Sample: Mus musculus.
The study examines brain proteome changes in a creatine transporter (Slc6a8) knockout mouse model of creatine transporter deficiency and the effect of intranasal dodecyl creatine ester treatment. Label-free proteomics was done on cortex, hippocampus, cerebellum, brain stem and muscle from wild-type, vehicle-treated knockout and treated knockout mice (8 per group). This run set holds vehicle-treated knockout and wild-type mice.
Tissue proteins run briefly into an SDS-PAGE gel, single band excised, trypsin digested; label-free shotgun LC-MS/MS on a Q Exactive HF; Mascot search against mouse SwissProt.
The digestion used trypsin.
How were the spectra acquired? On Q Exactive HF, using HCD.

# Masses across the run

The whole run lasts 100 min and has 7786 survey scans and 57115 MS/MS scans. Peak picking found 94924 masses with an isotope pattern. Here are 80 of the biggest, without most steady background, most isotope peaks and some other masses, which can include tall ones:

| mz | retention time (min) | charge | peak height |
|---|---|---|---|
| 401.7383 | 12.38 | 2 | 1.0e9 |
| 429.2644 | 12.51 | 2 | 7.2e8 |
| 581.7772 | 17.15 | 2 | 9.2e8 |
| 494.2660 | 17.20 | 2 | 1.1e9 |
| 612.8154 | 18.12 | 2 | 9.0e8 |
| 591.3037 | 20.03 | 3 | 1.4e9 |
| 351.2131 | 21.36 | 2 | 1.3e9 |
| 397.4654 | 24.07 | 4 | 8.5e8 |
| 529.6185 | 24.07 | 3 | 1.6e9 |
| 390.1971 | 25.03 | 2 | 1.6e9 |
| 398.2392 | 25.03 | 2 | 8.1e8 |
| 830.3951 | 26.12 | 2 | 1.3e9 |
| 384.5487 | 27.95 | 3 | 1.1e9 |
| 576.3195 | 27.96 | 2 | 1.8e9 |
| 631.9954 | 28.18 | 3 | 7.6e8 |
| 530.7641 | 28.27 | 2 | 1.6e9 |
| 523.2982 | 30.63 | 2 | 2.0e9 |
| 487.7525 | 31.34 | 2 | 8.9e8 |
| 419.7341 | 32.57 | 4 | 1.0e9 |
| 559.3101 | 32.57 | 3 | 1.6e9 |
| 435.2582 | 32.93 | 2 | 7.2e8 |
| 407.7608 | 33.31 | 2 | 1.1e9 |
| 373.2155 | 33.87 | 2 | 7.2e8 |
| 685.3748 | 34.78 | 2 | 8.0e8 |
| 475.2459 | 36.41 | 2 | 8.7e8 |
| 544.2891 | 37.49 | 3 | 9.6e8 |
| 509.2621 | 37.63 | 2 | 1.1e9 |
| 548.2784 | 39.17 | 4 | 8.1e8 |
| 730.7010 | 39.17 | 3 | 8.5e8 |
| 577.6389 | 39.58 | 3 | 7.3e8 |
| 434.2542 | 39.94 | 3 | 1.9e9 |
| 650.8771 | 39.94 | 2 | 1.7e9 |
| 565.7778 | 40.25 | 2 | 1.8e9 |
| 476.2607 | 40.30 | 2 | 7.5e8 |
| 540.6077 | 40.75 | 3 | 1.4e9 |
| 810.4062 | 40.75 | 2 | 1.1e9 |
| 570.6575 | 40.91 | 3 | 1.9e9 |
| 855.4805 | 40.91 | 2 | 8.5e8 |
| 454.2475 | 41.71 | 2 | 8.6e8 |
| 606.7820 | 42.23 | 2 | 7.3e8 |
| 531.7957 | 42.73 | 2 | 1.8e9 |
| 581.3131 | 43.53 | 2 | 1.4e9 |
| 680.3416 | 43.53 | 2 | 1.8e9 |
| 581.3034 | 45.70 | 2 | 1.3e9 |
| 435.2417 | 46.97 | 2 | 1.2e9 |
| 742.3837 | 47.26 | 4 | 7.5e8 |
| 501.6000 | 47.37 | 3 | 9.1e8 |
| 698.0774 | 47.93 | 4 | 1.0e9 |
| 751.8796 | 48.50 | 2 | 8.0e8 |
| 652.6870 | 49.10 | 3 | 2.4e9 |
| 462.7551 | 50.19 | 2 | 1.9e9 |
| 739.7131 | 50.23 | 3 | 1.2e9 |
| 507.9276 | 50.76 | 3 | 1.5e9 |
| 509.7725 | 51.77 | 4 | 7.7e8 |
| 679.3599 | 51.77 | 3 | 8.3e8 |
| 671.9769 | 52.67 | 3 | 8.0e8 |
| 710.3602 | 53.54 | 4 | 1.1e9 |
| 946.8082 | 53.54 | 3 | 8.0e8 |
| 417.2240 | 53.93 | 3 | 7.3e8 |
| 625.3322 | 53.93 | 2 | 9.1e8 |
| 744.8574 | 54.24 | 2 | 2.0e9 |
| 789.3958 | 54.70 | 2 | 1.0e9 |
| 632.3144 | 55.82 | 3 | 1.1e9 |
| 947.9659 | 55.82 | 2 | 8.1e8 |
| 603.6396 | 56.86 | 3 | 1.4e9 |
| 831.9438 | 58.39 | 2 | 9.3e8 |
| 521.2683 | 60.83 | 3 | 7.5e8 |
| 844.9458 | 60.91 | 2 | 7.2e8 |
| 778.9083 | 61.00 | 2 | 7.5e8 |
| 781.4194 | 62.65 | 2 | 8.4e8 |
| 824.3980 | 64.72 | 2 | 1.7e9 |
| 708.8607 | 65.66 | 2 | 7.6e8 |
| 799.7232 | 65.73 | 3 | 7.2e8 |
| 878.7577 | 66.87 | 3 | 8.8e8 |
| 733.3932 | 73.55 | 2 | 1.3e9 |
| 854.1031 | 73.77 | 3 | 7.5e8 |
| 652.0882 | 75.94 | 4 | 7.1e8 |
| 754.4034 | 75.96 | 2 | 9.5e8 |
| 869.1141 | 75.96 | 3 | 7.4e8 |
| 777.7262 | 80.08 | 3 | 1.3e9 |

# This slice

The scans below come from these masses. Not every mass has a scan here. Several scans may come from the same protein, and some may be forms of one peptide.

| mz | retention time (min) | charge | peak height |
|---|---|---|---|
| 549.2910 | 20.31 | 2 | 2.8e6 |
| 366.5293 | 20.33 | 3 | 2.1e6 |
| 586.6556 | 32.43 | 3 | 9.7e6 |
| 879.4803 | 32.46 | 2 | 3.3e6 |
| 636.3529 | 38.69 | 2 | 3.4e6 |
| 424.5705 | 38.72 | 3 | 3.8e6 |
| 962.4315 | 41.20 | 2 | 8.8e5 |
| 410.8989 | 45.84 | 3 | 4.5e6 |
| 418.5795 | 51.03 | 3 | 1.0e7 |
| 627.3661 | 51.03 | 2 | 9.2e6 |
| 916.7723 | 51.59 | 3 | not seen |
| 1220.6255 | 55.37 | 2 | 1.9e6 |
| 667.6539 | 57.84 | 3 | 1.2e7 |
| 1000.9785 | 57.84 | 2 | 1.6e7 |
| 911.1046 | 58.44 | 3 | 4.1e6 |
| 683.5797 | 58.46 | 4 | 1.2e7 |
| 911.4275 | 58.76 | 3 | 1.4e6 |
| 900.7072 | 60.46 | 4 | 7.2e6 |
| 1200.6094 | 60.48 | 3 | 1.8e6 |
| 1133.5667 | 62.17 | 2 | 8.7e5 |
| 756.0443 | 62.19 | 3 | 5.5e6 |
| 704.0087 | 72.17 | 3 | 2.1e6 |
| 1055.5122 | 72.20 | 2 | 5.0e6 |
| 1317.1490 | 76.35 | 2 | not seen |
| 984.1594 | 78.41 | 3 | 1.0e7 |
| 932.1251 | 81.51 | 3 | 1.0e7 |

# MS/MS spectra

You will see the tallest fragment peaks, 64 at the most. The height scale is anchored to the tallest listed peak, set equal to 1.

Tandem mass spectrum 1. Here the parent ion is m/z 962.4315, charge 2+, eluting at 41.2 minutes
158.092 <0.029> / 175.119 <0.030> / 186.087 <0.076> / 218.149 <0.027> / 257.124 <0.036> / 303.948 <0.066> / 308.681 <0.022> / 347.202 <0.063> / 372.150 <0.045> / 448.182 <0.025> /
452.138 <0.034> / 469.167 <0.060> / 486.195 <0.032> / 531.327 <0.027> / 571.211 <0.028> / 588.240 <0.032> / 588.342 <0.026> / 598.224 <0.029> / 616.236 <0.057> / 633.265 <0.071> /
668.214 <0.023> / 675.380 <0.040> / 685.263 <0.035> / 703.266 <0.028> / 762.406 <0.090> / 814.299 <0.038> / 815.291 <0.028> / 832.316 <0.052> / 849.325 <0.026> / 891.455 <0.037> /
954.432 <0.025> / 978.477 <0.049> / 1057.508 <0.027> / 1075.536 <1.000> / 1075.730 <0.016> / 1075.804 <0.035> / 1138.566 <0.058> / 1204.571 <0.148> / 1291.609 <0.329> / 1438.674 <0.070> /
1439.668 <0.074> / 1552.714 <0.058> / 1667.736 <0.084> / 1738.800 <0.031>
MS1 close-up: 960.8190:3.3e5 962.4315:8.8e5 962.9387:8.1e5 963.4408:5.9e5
Annotated peaks:
m/z 175.119: y1 +R
m/z 347.202: y3 +TA
m/z 531.327: y5 +AI
m/z 588.342: y6 +G
m/z 675.380: y7 +S
m/z 762.406: y8 +S
m/z 891.455: y9 +E
m/z 978.477: y10 +S
m/z 1075.536: y11 +P
m/z 1204.571: y12 +E
m/z 1291.609: y13 +S
m/z 1438.674: y14 +F
m/z 1552.714: y15 +N
m/z 1667.736: y16 +D
m/z 1738.800: y17 +A
m/z 186.087: b2 +NA
m/z 257.124: b3 +A
m/z 372.150: b4 +D
m/z 486.195: b5 +N
m/z 633.265: b6 +F
m/z 849.325: b8 +SE
m/z 1057.508: y11-H2O
m/z 469.167: b5-NH3
m/z 616.236: b6-NH3
m/z 703.266: b7-NH3
m/z 832.316: b8-NH3
m/z 158.092: a2
m/z 448.182: ADNF internal
m/z 1439.668: y14 M+1
Rank 1: NAADNFSEPSESSGAITAR
Reliability: probable, 90%

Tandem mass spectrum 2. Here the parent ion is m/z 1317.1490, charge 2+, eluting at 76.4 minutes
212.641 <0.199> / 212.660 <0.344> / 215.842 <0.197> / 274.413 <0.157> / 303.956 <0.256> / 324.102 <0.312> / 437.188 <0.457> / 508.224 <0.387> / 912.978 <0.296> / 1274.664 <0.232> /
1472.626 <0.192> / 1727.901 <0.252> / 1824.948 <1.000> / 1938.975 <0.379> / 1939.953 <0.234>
Annotated peaks:
m/z 1274.664: y12
m/z 1727.901: y16
m/z 1824.948: y17 +P
m/z 912.978: y17^2
m/z 1938.975: y18 +N
m/z 324.102: b2 +C[Carbamidomethyl]Y
m/z 437.188: b3 +L
m/z 508.224: b4 +A
Rank 1: C[Carbamidomethyl]YLAWNPPLQDGGASISHYIIEK via the M+1 peak
Reliability: probable, 85%
Close rivals: another sequence or form (outside chance, 15%)

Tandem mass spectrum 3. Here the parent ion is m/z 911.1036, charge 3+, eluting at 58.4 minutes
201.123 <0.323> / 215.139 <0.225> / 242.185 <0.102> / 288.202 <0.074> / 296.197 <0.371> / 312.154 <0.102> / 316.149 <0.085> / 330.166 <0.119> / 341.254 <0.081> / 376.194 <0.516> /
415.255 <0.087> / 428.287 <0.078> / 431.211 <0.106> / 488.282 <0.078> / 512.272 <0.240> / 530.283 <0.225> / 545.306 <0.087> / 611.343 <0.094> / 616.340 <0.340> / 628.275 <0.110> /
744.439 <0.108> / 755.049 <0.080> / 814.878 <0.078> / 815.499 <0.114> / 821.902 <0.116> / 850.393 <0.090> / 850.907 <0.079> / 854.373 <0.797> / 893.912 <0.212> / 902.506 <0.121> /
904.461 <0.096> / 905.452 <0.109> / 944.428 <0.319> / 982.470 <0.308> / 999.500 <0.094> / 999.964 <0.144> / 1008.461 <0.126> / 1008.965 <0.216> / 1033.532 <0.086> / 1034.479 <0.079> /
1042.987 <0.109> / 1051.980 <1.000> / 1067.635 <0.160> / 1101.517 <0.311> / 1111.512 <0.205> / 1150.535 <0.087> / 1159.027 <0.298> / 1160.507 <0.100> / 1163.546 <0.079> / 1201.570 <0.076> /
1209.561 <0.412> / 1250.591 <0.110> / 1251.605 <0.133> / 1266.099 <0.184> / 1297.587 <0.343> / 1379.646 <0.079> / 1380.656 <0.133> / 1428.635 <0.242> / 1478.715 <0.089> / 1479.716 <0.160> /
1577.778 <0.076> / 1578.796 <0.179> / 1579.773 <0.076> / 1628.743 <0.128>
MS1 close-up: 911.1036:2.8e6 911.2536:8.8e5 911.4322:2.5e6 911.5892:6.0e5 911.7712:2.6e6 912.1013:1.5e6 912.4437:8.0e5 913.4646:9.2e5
Annotated peaks:
m/z 376.194: y4
m/z 628.275: y6 +HD
m/z 854.373: y8 +PE
m/z 982.470: y9 +K
m/z 1111.512: y10 +E
m/z 1297.587: y11 +W
m/z 1428.635: y12 +M
m/z 1628.743: y14 +SL
m/z 814.878: y14^2
m/z 850.393: y15^2 +A
m/z 893.912: y16^2 +S
m/z 944.428: y17^2 +T
m/z 1008.461: y18^2 +Q
m/z 1051.980: y19^2 +S
m/z 1101.517: y20^2 +V
m/z 1159.027: y21^2 +D
m/z 1209.561: y22^2 +T
m/z 1266.099: y23^2 +L
m/z 201.123: b2 +VT
m/z 415.255: b4 +LT
m/z 530.283: b5 +D
m/z 999.964: y18-NH3^2
m/z 1042.987: y19-H2O^2
m/z 296.197: b3-H2O
m/z 512.272: b5-H2O
m/z 611.343: b6-H2O
m/z 215.139: TL internal
m/z 312.154: LTD-H2O internal
m/z 316.149: TDV internal
m/z 330.166: LTD internal
m/z 431.211: LMW internal
m/z 1008.965: y18^2 M+1
Rank 1: VTLTDVSQTSASLMWEKPEHDGGSR
Reliability: secure, 99%

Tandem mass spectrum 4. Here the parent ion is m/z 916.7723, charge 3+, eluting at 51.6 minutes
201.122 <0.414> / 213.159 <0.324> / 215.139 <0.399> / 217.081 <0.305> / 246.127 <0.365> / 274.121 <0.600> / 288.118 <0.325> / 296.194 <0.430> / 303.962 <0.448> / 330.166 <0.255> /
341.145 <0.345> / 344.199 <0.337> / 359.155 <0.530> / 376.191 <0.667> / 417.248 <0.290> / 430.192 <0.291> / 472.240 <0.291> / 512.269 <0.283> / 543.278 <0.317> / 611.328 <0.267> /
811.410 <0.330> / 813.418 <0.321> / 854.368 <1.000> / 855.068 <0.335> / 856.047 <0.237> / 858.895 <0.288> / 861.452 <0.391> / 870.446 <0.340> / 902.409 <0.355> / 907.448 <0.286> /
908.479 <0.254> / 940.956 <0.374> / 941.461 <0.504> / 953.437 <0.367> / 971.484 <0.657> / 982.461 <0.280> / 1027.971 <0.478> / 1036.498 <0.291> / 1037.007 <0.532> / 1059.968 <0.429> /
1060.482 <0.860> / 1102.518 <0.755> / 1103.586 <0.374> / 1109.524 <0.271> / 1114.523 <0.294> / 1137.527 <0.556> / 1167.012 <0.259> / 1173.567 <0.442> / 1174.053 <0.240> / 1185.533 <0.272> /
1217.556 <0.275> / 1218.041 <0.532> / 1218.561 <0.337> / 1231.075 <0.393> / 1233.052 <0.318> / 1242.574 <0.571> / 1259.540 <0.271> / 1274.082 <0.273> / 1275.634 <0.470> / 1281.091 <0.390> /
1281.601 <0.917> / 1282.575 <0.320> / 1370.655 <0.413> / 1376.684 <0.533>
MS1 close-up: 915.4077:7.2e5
Annotated peaks:
m/z 376.191: y4
m/z 854.368: y8
m/z 982.461: y9 +K
m/z 1059.968: y19^2
m/z 1167.012: y21^2 +DV
m/z 1217.556: y22^2 +T
m/z 1274.082: y23^2 +L
m/z 201.122: b2 +VT
m/z 1027.971: y19-CH4SO^2
m/z 296.194: b3-H2O
m/z 512.269: b5-H2O
m/z 611.328: b6-H2O
m/z 1173.567: b12-NH3
m/z 330.166: LTD internal
m/z 430.192: DVSQ internal
Rank 1: VTLTDVSQTSASLM[Oxidation]WEKPEHDGGSR via the M+1 peak
Reliability: probable, 85%
Close rivals: another sequence or form (outside chance, 15%)

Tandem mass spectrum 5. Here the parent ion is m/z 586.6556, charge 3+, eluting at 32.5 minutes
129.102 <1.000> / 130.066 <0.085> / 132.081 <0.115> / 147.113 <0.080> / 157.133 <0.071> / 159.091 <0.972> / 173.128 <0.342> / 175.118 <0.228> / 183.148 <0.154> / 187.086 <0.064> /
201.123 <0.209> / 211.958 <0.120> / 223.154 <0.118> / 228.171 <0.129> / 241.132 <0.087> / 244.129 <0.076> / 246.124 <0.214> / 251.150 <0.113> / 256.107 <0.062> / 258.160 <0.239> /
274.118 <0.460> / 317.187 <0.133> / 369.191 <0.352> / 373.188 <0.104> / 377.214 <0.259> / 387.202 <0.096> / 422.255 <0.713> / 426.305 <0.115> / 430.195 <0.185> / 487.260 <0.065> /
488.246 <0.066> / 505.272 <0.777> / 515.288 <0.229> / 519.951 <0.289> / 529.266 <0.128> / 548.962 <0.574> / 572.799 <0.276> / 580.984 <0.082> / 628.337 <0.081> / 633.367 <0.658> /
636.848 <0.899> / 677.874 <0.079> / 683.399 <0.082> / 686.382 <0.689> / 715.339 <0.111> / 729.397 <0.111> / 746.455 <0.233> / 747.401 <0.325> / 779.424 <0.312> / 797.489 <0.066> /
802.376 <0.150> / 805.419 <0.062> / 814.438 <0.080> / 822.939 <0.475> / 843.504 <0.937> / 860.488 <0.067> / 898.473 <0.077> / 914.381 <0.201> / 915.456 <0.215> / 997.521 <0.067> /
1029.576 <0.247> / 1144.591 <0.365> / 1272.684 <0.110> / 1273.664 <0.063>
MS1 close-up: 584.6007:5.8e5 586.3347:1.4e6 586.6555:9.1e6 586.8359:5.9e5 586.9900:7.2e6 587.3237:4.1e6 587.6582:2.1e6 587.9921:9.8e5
Annotated peaks:
m/z 175.118: y1 +R
m/z 377.214: y3 +TT
m/z 505.272: y4 +Q
m/z 633.367: y5 +K
m/z 317.187: y5^2
m/z 746.455: y6 +L
m/z 843.504: y7 +P
m/z 422.255: y7^2
m/z 1029.576: y9 +GE
m/z 515.288: y9^2
m/z 1144.591: y10 +D
m/z 572.799: y10^2
m/z 1272.684: y11 +K
m/z 636.848: y11^2
m/z 686.382: y12^2 +V
m/z 779.424: y13^2 +W
m/z 519.951: y13^3
m/z 822.939: y14^2 +S
m/z 548.962: y14^3
m/z 201.123: b2 +IS
m/z 387.202: b3 +W
m/z 729.397: b6 +VKD
m/z 915.456: b8 +GE
m/z 487.260: y4-H2O
m/z 488.246: y4-NH3
m/z 628.337: y11-NH3^2
m/z 677.874: y12-NH3^2
m/z 369.191: b3-H2O
m/z 173.128: a2
m/z 580.984: prec-NH3^3
m/z 228.171: VK internal
m/z 244.129: KD internal
m/z 246.124: SW-CO internal
m/z 256.107: SW-H2O internal
m/z 274.118: SW internal
m/z 373.188: SWV internal
m/z 430.195: KDGE internal
m/z 159.091: imm(W)
Rank 1: ISWVKDGEPLKQTTR
Reliability: secure, 99%

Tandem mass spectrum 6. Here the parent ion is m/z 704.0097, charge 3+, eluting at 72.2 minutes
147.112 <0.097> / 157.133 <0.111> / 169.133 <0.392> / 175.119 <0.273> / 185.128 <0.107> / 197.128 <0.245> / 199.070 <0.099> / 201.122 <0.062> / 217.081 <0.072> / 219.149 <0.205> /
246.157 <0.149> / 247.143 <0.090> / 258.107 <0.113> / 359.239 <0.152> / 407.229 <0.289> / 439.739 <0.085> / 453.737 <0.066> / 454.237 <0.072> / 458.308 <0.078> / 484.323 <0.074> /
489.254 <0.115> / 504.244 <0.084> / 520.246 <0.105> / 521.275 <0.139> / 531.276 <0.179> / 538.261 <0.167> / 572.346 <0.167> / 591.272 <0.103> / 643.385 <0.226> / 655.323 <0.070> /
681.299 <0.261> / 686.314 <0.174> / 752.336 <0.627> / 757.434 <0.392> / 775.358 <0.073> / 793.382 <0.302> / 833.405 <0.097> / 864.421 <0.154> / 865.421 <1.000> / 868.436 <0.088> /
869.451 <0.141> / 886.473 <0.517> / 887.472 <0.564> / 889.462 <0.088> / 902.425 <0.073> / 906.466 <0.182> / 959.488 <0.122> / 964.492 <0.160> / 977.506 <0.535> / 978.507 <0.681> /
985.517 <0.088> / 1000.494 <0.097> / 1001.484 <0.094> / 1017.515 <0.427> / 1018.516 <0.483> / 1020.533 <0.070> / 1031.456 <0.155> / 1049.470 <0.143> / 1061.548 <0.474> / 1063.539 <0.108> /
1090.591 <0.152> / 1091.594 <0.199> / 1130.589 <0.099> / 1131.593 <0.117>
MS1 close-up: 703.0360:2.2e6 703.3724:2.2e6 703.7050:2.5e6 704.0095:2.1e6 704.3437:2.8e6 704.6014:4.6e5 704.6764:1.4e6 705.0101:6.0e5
Annotated peaks:
m/z 147.112: y1 +K
m/z 407.229: y3 +PY
m/z 521.275: y4 +N
m/z 681.299: y5 +C[Carbamidomethyl]
m/z 752.336: y6 +A
m/z 865.421: y7 +I
m/z 964.492: y8 +V
m/z 1061.548: y9 +P
m/z 531.276: y9^2
m/z 520.246: b5
m/z 591.272: b6 +A
m/z 833.405: b8 +LE
m/z 1049.470: b10 +SE
m/z 504.244: y4-NH3
m/z 902.425: b9-H2O
m/z 1031.456: b10-H2O
m/z 258.107: GEA internal
m/z 655.323: PVIAC[Carbamidomethyl]N internal
Rank 1: YGIGEALESEPVIAC[Carbamidomethyl]NPYK
Reliability: secure, 99%

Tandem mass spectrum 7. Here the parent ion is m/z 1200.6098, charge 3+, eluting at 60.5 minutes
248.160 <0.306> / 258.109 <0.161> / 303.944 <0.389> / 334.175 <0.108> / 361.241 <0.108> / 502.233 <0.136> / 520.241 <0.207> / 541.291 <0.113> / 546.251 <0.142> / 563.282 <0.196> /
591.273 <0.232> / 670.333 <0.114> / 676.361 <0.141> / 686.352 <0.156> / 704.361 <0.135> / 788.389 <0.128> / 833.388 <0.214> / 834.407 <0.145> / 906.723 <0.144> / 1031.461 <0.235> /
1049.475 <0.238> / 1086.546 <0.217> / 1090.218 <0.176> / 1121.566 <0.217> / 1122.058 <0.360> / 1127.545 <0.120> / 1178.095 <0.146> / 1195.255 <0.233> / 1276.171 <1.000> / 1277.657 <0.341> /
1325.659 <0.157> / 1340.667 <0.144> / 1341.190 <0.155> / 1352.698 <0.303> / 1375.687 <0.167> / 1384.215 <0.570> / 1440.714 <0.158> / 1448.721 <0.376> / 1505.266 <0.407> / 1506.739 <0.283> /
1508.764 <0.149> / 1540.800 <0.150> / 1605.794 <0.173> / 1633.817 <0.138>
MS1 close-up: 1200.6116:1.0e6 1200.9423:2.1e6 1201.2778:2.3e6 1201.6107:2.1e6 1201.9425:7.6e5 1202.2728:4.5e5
Against scan 6, the neutral mass is about 1489.80 Da heavier. Recurring here: that scan's b5, b6, b8 and b10. Moved by the same mass, divided by the ion's charge: scan 6's y9^2 to 1276.171 (y24^2 here).
Annotated peaks:
m/z 248.160: y2 +TK
m/z 361.241: y3 +I
m/z 1352.698: y14
m/z 1121.566: y21^2
m/z 1178.095: y22^2 +I
m/z 1276.171: y24^2 +PV
m/z 1340.667: y25^2 +E
m/z 1384.215: y26^2 +S
m/z 1448.721: y27^2 +E
m/z 1505.266: y28^2 +L
m/z 1540.800: y29^2 +A
m/z 1633.817: y31^2 +GE
m/z 334.175: b3 +YGI
m/z 520.241: b5 +GE
m/z 591.273: b6 +A
m/z 704.361: b7 +L
m/z 833.388: b8 +E
m/z 1049.475: b10 +SE
m/z 1375.687: y26-NH3^2
m/z 502.233: b5-H2O
m/z 686.352: b7-H2O
m/z 1031.461: b10-H2O
m/z 563.282: a6
m/z 676.361: a7
m/z 258.109: GEA internal
m/z 1122.058: y21^2 M+1
Rank 1: YGIGEALESEPVIAC[Carbamidomethyl]NPYKRPGPPSTPEASAITK
Reliability: probable, 90%

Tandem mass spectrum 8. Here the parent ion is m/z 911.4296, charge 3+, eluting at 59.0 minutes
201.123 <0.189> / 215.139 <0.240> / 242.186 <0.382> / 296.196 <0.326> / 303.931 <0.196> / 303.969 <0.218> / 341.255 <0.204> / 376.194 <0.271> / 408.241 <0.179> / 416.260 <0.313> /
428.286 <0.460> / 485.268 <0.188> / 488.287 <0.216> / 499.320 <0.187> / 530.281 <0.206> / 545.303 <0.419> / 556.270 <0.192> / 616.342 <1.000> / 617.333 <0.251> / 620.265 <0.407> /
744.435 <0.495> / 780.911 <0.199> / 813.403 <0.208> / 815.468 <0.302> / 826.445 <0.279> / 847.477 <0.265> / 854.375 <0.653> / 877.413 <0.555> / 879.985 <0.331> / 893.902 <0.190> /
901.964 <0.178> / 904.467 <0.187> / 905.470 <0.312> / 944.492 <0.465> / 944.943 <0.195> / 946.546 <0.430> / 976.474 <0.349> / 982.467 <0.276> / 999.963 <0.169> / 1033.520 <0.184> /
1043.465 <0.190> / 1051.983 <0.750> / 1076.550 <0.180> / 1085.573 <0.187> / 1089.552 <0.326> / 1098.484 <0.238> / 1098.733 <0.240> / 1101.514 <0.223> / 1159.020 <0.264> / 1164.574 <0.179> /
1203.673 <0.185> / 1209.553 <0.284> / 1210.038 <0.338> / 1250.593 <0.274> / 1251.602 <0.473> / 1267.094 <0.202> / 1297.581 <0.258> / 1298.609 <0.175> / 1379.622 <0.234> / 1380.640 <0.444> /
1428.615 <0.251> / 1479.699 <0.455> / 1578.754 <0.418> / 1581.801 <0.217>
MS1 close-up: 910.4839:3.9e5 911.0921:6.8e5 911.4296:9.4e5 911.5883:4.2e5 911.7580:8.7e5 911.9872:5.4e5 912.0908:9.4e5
Annotated peaks:
m/z 376.194: y4
m/z 854.375: y8
m/z 982.467: y9 +K
m/z 1297.581: y11 +WE
m/z 1428.615: y12 +M
m/z 893.902: y16^2
m/z 1051.983: y19^2 +SQT
m/z 1101.514: y20^2 +V
m/z 1159.020: y21^2 +D
m/z 1209.553: y22^2 +T
m/z 201.123: b2 +VT
m/z 530.281: b5 +LTD
m/z 999.963: y18-NH3^2
m/z 1043.465: y19-NH3^2
m/z 296.196: b3-H2O
Rank 1: VTLTDVSQTSASLMWEKPEHDGGSR via the M+1 peak
Reliability: probable, 90%

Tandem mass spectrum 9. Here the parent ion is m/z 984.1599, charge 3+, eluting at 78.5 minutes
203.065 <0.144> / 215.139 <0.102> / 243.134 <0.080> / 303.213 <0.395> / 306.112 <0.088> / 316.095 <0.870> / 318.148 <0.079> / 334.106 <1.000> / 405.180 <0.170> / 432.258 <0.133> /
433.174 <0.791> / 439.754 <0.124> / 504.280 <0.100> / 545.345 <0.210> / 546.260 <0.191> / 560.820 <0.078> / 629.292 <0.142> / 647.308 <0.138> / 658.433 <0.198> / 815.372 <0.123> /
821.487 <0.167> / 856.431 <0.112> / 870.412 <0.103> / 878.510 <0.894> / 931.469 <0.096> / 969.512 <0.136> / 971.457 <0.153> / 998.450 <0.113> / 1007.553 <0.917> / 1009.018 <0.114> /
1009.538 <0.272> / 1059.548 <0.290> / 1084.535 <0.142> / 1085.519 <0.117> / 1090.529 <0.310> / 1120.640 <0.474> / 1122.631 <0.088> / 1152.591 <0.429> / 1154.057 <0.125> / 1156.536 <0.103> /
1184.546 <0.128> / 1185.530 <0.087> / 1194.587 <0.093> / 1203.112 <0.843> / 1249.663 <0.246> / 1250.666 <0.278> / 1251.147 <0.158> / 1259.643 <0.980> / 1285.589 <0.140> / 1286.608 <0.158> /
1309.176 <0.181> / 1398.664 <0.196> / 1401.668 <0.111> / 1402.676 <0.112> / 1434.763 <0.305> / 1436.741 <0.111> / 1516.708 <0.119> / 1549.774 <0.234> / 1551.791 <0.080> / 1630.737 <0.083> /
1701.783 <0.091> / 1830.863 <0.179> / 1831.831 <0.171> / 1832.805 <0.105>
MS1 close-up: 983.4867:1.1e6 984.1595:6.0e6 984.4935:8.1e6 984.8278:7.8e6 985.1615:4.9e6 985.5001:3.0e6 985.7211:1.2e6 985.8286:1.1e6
Annotated peaks:
m/z 303.213: y2 +KR
m/z 432.258: y3 +E
m/z 545.345: y4 +L
m/z 658.433: y5 +I
m/z 821.487: y6 +Y
m/z 878.510: y7 +G
m/z 439.754: y7^2
m/z 1007.553: y8 +E
m/z 504.280: y8^2
m/z 1120.640: y9 +I
m/z 560.820: y9^2
m/z 1249.663: y10 +E
m/z 1434.763: y13 +GGA
m/z 1549.774: y14 +D
m/z 1009.018: y18^2
m/z 1059.548: y19^2 +T
m/z 1152.591: y20^2 +W
m/z 1203.112: y21^2 +T
m/z 1259.643: y22^2 +L
m/z 1309.176: y23^2 +V
m/z 203.065: b2 +DS
m/z 334.106: b3 +M
m/z 433.174: b4 +V
m/z 546.260: b5 +L
m/z 647.308: b6 +T
m/z 1090.529: b9 +WTR
m/z 1401.668: b12 +PVD
m/z 1516.708: b13 +D
m/z 1630.737: b15 +GG
m/z 1701.783: b16 +A
m/z 1830.863: b17 +E
m/z 1194.587: y21-NH3^2
m/z 1250.666: y22-H2O^2
m/z 1251.147: y22-NH3^2
m/z 316.095: b3-H2O
m/z 629.292: b6-H2O
m/z 815.372: b7-H2O
m/z 306.112: a3
m/z 405.180: a4
m/z 215.139: LT internal
m/z 243.134: EI internal
m/z 318.148: SMV internal
m/z 1402.676: b12 M+1
Rank 1: DSMVLTWTRPVDDGGAEIEGYILEKR
Reliability: secure, 99%

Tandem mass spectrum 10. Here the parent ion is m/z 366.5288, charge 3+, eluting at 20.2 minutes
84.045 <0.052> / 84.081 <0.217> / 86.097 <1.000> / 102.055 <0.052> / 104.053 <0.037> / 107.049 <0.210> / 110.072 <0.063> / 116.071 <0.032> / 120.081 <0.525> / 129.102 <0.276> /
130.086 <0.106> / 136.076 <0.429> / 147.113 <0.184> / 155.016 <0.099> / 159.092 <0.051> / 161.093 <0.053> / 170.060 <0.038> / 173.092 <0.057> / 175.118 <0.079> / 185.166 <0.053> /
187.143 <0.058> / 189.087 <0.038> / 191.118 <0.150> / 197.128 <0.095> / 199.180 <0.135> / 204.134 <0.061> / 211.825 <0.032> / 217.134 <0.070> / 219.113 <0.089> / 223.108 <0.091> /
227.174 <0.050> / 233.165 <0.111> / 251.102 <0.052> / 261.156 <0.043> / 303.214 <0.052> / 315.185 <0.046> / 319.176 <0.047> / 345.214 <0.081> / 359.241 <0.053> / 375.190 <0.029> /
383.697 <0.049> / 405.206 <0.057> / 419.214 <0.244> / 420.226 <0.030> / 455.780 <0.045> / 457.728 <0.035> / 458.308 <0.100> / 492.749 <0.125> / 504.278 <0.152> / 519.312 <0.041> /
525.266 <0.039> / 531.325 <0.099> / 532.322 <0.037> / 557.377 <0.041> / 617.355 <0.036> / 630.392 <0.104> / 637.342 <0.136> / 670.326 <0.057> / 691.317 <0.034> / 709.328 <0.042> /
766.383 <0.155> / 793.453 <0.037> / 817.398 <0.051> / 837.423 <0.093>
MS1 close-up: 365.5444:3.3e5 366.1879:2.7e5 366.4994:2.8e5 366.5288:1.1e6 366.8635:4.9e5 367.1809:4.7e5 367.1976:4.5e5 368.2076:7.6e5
Annotated peaks:
m/z 147.113: y1 +K
m/z 204.134: y2 +G
m/z 637.342: y5 +NRY
m/z 319.176: y5^2
m/z 766.383: y6 +E
m/z 383.697: y6^2
m/z 837.423: y7 +A
m/z 419.214: y7^2
m/z 492.749: y8^2 +F
m/z 261.156: b2 +IF
m/z 129.102: y1-H2O
m/z 130.086: y1-NH3
m/z 233.165: a2
m/z 191.118: FA-CO internal
m/z 219.113: FA internal
m/z 84.045: imm(E-H2O)
m/z 84.081: imm(K-NH3)
m/z 86.097: imm(L/I)
m/z 102.055: imm(E)
m/z 120.081: imm(F)
m/z 136.076: imm(Y)
Rank 1: IFAENRYGK
Reliability: secure, 99%

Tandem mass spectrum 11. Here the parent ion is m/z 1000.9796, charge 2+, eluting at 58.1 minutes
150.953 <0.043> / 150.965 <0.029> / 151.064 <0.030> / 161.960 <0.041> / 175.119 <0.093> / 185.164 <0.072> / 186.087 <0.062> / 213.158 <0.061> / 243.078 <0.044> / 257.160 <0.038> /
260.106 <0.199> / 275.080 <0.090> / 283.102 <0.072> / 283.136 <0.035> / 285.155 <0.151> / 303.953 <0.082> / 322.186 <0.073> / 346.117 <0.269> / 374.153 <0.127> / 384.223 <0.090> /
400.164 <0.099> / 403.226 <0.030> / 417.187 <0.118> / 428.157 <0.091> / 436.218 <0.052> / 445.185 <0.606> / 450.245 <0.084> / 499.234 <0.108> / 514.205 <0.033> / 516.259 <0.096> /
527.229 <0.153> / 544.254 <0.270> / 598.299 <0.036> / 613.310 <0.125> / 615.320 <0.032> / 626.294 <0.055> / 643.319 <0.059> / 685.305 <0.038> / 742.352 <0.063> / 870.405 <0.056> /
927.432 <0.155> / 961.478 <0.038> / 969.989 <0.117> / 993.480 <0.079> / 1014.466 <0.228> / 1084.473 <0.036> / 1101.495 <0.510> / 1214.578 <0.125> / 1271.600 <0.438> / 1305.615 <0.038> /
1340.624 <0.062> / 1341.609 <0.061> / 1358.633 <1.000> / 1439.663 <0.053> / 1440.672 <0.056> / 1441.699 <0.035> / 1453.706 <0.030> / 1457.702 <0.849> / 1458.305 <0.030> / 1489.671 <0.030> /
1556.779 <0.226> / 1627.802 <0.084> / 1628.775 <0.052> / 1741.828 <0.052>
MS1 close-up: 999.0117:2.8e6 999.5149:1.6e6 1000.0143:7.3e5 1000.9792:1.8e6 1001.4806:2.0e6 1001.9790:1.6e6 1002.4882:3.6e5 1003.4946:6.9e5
Annotated peaks:
m/z 175.119: y1 +R
m/z 322.186: y2 +F
m/z 450.245: y3 +Q
m/z 613.310: y4 +Y
m/z 742.352: y5 +E
m/z 870.405: y6 +Q
m/z 927.432: y7 +G
m/z 1014.466: y8 +S
m/z 1101.495: y9 +S
m/z 1214.578: y10 +L
m/z 1271.600: y11 +G
m/z 1358.633: y12 +S
m/z 1457.702: y13 +V
m/z 1556.779: y14 +V
m/z 1627.802: y15 +A
m/z 260.106: b2 +VC[Carbamidomethyl]
m/z 374.153: b3 +N
m/z 445.185: b4 +A
m/z 544.254: b5 +V
m/z 643.319: b6 +V
m/z 1084.473: y9-NH3
m/z 1340.624: y12-H2O
m/z 1341.609: y12-NH3
m/z 1440.672: y13-NH3
m/z 428.157: b4-NH3
m/z 527.229: b5-NH3
m/z 626.294: b6-NH3
m/z 516.259: a5
m/z 186.087: NA internal
m/z 275.080: C[Carbamidomethyl]N internal
m/z 285.155: NAV internal
m/z 346.117: C[Carbamidomethyl]NA internal
m/z 384.223: NAVV internal
Rank 1: VC[Carbamidomethyl]NAVVSGLSSGQEYQFR
Reliability: secure, 99%

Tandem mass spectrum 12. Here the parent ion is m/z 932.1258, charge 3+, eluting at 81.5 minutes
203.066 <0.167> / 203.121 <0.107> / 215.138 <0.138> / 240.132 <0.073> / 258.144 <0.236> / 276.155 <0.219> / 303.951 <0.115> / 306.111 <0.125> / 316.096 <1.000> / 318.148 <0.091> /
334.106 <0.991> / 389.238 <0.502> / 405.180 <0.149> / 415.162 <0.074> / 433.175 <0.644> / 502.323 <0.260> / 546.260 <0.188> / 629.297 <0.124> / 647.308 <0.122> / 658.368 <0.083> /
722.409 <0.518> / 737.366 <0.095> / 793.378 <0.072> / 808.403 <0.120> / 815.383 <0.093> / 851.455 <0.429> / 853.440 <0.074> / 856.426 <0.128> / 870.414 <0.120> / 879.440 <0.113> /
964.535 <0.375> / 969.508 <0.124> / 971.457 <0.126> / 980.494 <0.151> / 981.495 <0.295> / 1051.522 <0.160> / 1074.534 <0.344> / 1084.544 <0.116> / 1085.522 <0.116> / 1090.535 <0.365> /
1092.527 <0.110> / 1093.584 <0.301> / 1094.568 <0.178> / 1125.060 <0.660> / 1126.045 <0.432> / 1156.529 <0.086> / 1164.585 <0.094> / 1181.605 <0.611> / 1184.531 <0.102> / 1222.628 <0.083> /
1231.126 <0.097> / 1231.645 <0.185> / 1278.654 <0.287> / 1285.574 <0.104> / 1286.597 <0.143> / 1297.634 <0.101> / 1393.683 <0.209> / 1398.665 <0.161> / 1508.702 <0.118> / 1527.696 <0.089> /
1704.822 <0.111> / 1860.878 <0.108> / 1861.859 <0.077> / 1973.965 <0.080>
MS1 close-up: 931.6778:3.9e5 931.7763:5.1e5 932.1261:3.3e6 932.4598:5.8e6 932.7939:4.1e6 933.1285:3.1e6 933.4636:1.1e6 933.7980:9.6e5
Compared with scan 9, the neutral mass is about 156.10 Da lighter. Shared peaks include that scan's b2, b3, b4, b5, b6 and b9. Moved by the same mass: that scan's y3 to 276.155 (y2 here), y4 to 389.238 (y3 here), y5 to 502.323 (y4 here), y7 to 722.409 (y6 here), y8 to 851.455 (y7 here).
Annotated peaks:
m/z 276.155: y2 +EK
m/z 389.238: y3 +L
m/z 502.323: y4 +I
m/z 722.409: y6 +GY
m/z 851.455: y7 +E
m/z 964.535: y8 +I
m/z 1093.584: y9 +E
m/z 1278.654: y12 +GGA
m/z 1393.683: y13 +D
m/z 1508.702: y14 +D
m/z 1704.822: y16 +PV
m/z 981.495: y18^2 +TR
m/z 1074.534: y19^2 +W
m/z 1125.060: y20^2 +T
m/z 1181.605: y21^2 +L
m/z 1231.126: y22^2 +V
m/z 203.066: b2 +DS
m/z 334.106: b3 +M
m/z 433.175: b4 +V
m/z 546.260: b5 +L
m/z 647.308: b6 +T
m/z 1090.535: b9 +WTR
m/z 258.144: y2-H2O
m/z 1222.628: y22-NH3^2
m/z 316.096: b3-H2O
m/z 415.162: b4-H2O
m/z 629.297: b6-H2O
m/z 815.383: b7-H2O
m/z 306.111: a3
m/z 405.180: a4
m/z 215.138: LT internal
m/z 318.148: SMV internal
Rank 1: DSMVLTWTRPVDDGGAEIEGYILEK
Reliability: secure, 99%
Likely co-fragmented peptide: EKLC[Carbamidomethyl]YVALDFENEMATAASSSSLEK/3 at m/z 931.77, with y7 737.366, y8 808.403, y9 879.440, y10 980.494, y11 1051.522

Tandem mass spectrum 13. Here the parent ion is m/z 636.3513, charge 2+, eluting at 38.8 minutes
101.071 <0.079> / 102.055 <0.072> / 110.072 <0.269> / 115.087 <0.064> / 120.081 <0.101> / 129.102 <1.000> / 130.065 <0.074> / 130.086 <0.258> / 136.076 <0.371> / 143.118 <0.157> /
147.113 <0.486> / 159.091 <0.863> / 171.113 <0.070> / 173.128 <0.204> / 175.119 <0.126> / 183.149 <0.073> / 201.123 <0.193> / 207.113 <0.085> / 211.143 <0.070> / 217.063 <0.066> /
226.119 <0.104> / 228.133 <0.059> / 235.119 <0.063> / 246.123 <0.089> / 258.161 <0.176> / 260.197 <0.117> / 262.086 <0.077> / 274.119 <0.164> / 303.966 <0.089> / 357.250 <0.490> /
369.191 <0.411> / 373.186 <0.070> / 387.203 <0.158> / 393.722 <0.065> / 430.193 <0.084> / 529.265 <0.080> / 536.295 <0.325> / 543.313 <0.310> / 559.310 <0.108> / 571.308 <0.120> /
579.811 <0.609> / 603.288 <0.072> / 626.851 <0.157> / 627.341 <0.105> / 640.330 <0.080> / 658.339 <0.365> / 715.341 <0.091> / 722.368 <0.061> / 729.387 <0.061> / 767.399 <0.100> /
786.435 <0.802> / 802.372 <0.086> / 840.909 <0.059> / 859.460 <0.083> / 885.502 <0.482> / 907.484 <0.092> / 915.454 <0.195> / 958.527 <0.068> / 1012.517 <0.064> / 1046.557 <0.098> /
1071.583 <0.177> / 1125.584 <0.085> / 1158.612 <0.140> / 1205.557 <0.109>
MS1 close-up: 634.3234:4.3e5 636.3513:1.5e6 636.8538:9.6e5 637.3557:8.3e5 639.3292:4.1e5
Relative to scan 5, this peptide measures about 486.26 Da lighter. Recurring here: scan 5's b2, b3, b6 and b8. Shifted by that mass: that scan's y5 to 147.113 (y1 here), y6 to 260.197 (y2 here), y7 to 357.250 (y3 here), y9 to 543.313 (y5 here), y10 to 658.339 (y6 here).
Annotated peaks:
m/z 147.113: y1 +K
m/z 260.197: y2 +L
m/z 357.250: y3 +P
m/z 543.313: y5 +GE
m/z 658.339: y6 +D
m/z 786.435: y7 +K
m/z 393.722: y7^2
m/z 885.502: y8 +V
m/z 1071.583: y9 +W
m/z 536.295: y9^2
m/z 1158.612: y10 +S
m/z 579.811: y10^2
m/z 201.123: b2 +IS
m/z 387.203: b3 +W
m/z 729.387: b6 +VKD
m/z 915.454: b8 +GE
m/z 1012.517: b9 +P
m/z 1125.584: b10 +L
m/z 129.102: y1-H2O
m/z 130.086: y1-NH3
m/z 640.330: y6-H2O
m/z 369.191: b3-H2O
m/z 173.128: a2
m/z 627.341: prec-H2O^2
m/z 183.149: PL-CO internal
m/z 211.143: PL internal
m/z 246.123: SW-CO internal
m/z 274.119: SW internal
m/z 373.186: SWV internal
m/z 430.193: KDGE internal
m/z 102.055: imm(E)
m/z 159.091: imm(W)
Rank 1: ISWVKDGEPLK
Reliability: secure, 99%

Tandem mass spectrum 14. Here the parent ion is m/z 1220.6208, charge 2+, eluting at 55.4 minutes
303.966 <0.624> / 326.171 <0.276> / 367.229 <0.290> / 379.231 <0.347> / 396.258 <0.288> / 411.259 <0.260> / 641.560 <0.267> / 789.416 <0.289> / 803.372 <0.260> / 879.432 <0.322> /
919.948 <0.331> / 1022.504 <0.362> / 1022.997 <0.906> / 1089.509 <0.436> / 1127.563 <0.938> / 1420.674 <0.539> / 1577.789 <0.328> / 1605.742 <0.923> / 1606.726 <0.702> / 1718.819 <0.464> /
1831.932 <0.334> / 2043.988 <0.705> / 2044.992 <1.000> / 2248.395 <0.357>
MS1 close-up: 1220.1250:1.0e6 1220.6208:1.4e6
Annotated peaks:
m/z 789.416: y7
m/z 1089.509: y10 +GNE
m/z 1605.742: y14
m/z 803.372: y14^2
m/z 1718.819: y15 +I
m/z 1831.932: y16 +I
m/z 2043.988: y18 +PD
m/z 1022.504: y18^2
m/z 1127.563: y20^2 +PI
m/z 396.258: b4
m/z 379.231: b4-NH3
m/z 326.171: IPD internal
m/z 1022.997: y18^2 M+1
m/z 2044.992: y18 M+1
Rank 1: GKPIPDIIWSKDGNELEETAAR via the M+1 peak
Reliability: favoured, 65%
Close rivals: another sequence or form (outside chance, 35%)

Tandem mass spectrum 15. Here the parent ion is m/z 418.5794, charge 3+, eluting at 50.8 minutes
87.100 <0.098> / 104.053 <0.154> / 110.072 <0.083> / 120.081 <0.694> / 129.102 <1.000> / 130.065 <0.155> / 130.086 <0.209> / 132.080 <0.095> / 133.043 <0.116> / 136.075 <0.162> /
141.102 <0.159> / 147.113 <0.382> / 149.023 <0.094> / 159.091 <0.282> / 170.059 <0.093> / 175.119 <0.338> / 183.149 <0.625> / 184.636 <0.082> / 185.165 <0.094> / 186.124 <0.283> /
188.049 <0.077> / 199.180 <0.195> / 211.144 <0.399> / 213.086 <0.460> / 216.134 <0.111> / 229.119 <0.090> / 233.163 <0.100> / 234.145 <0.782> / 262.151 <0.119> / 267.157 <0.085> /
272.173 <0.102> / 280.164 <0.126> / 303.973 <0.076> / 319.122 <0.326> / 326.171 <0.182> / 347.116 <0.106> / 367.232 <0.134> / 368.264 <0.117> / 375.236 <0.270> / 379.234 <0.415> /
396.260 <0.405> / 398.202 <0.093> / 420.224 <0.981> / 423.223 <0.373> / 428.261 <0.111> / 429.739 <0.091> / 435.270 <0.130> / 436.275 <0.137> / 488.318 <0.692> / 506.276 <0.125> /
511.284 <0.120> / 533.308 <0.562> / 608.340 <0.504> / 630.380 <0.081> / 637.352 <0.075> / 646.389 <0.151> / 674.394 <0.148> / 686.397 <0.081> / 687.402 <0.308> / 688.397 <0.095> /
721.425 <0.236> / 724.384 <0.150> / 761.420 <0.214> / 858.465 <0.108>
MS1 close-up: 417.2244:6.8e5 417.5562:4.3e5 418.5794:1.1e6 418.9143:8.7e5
Annotated peaks:
m/z 147.113: y1 +K
m/z 234.145: y2 +S
m/z 420.224: y3 +W
m/z 533.308: y4 +I
m/z 267.157: y4^2
m/z 646.389: y5 +I
m/z 761.420: y6 +D
m/z 858.465: y7 +P
m/z 429.739: y7^2
m/z 186.124: b2 +GK
m/z 396.260: b4 +PI
m/z 608.340: b6 +PD
m/z 721.425: b7 +I
m/z 129.102: y1-H2O
m/z 130.086: y1-NH3
m/z 216.134: y2-H2O
m/z 379.234: b4-NH3
m/z 368.264: a4
m/z 326.171: IPD internal
m/z 423.223: PIPD internal
m/z 159.091: imm(W)
Rank 1: GKPIPDIIWSK
Reliability: secure, 99%

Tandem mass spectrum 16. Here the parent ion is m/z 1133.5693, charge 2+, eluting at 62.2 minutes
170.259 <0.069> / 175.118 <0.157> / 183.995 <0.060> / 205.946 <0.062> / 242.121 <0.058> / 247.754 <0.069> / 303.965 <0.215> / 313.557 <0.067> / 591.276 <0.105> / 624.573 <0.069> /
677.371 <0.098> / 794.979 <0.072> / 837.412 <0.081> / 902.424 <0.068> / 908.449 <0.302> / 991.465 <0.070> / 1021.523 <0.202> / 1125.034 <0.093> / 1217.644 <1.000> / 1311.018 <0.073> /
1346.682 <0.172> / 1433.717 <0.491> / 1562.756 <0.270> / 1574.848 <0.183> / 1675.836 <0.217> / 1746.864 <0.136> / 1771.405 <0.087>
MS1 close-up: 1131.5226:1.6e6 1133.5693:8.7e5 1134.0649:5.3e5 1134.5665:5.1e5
Relative to scan 6, the neutral mass is about 156.12 Da heavier. Recurring here: that scan's b6. Moved by the same mass: that scan's y5 to 837.412 (y6 here), y6 to 908.449 (y7 here), y7 to 1021.523 (y8 here), y9 to 1217.644 (y10 here).
Annotated peaks:
m/z 175.118: y1 +R
m/z 677.371: y5
m/z 837.412: y6 +C[Carbamidomethyl]
m/z 908.449: y7 +A
m/z 1021.523: y8 +I
m/z 1217.644: y10 +PV
m/z 1346.682: y11 +E
m/z 1433.717: y12 +S
m/z 1562.756: y13 +E
m/z 1675.836: y14 +L
m/z 1746.864: y15 +A
m/z 591.276: b6
m/z 902.424: b9-H2O
m/z 1125.034: prec-NH3^2
Rank 1: YGIGEALESEPVIAC[Carbamidomethyl]NPYKR
Reliability: secure, 99%

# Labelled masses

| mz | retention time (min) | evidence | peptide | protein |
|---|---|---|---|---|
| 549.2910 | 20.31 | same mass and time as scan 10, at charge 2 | IFAENRYGK | Ttn |
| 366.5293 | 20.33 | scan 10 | IFAENRYGK | Ttn |
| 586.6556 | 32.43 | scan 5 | ISWVKDGEPLKQTTR | Ttn |
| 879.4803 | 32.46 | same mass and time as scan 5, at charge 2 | ISWVKDGEPLKQTTR | Ttn |
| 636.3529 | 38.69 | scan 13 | ISWVKDGEPLK | Ttn |
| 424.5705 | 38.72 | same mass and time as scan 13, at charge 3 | ISWVKDGEPLK | Ttn |
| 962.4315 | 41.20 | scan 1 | NAADNFSEPSESSGAITAR | Ttn |
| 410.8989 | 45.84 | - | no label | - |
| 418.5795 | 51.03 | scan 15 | GKPIPDIIWSK | Ttn |
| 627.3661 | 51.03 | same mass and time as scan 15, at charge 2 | GKPIPDIIWSK | Ttn |
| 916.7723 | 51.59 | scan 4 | VTLTDVSQTSASLM[Oxidation]WEKPEHDGGSR via the M+1 peak | Ttn |
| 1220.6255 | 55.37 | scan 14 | GKPIPDIIWSKDGNELEETAAR via the M+1 peak (uncertain) | Ttn, if the peptide is right |
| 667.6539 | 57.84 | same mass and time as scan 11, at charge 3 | VC[Carbamidomethyl]NAVVSGLSSGQEYQFR | Ttn |
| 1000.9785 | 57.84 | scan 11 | VC[Carbamidomethyl]NAVVSGLSSGQEYQFR | Ttn |
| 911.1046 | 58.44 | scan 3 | VTLTDVSQTSASLMWEKPEHDGGSR | Ttn |
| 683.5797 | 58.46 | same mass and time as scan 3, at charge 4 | VTLTDVSQTSASLMWEKPEHDGGSR | Ttn |
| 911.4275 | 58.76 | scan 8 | VTLTDVSQTSASLMWEKPEHDGGSR via the M+1 peak | Ttn |
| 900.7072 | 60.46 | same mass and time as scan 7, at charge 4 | YGIGEALESEPVIAC[Carbamidomethyl]NPYKRPGPPSTPEASAITK | Ttn |
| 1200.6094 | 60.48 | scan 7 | YGIGEALESEPVIAC[Carbamidomethyl]NPYKRPGPPSTPEASAITK | Ttn |
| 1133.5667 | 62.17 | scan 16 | YGIGEALESEPVIAC[Carbamidomethyl]NPYKR | Ttn |
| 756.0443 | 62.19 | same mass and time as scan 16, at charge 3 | YGIGEALESEPVIAC[Carbamidomethyl]NPYKR | Ttn |
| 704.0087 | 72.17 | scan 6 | YGIGEALESEPVIAC[Carbamidomethyl]NPYK | Ttn |
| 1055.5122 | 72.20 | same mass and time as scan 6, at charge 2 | YGIGEALESEPVIAC[Carbamidomethyl]NPYK | Ttn |
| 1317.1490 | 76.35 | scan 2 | C[Carbamidomethyl]YLAWNPPLQDGGASISHYIIEK via the M+1 peak | Ttn |
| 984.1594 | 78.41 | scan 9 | DSMVLTWTRPVDDGGAEIEGYILEKR | Ttn |
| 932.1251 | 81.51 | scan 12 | DSMVLTWTRPVDDGGAEIEGYILEK | Ttn |

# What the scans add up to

- Scans 1, 2, 3, 4, 5, 6, 7, 8, 9, 10, 11, 12, 13, 15 and 16: 13 peptides of Titin (Ttn, A2ASS6). These scans cover residues 26008-26032, 26056-26073, 26132-26146, 26268-26276, 26470-26488, 26522-26532, 26608-26630 and 26671-26730 of its 35213 residues. Scan 14 may belong here too.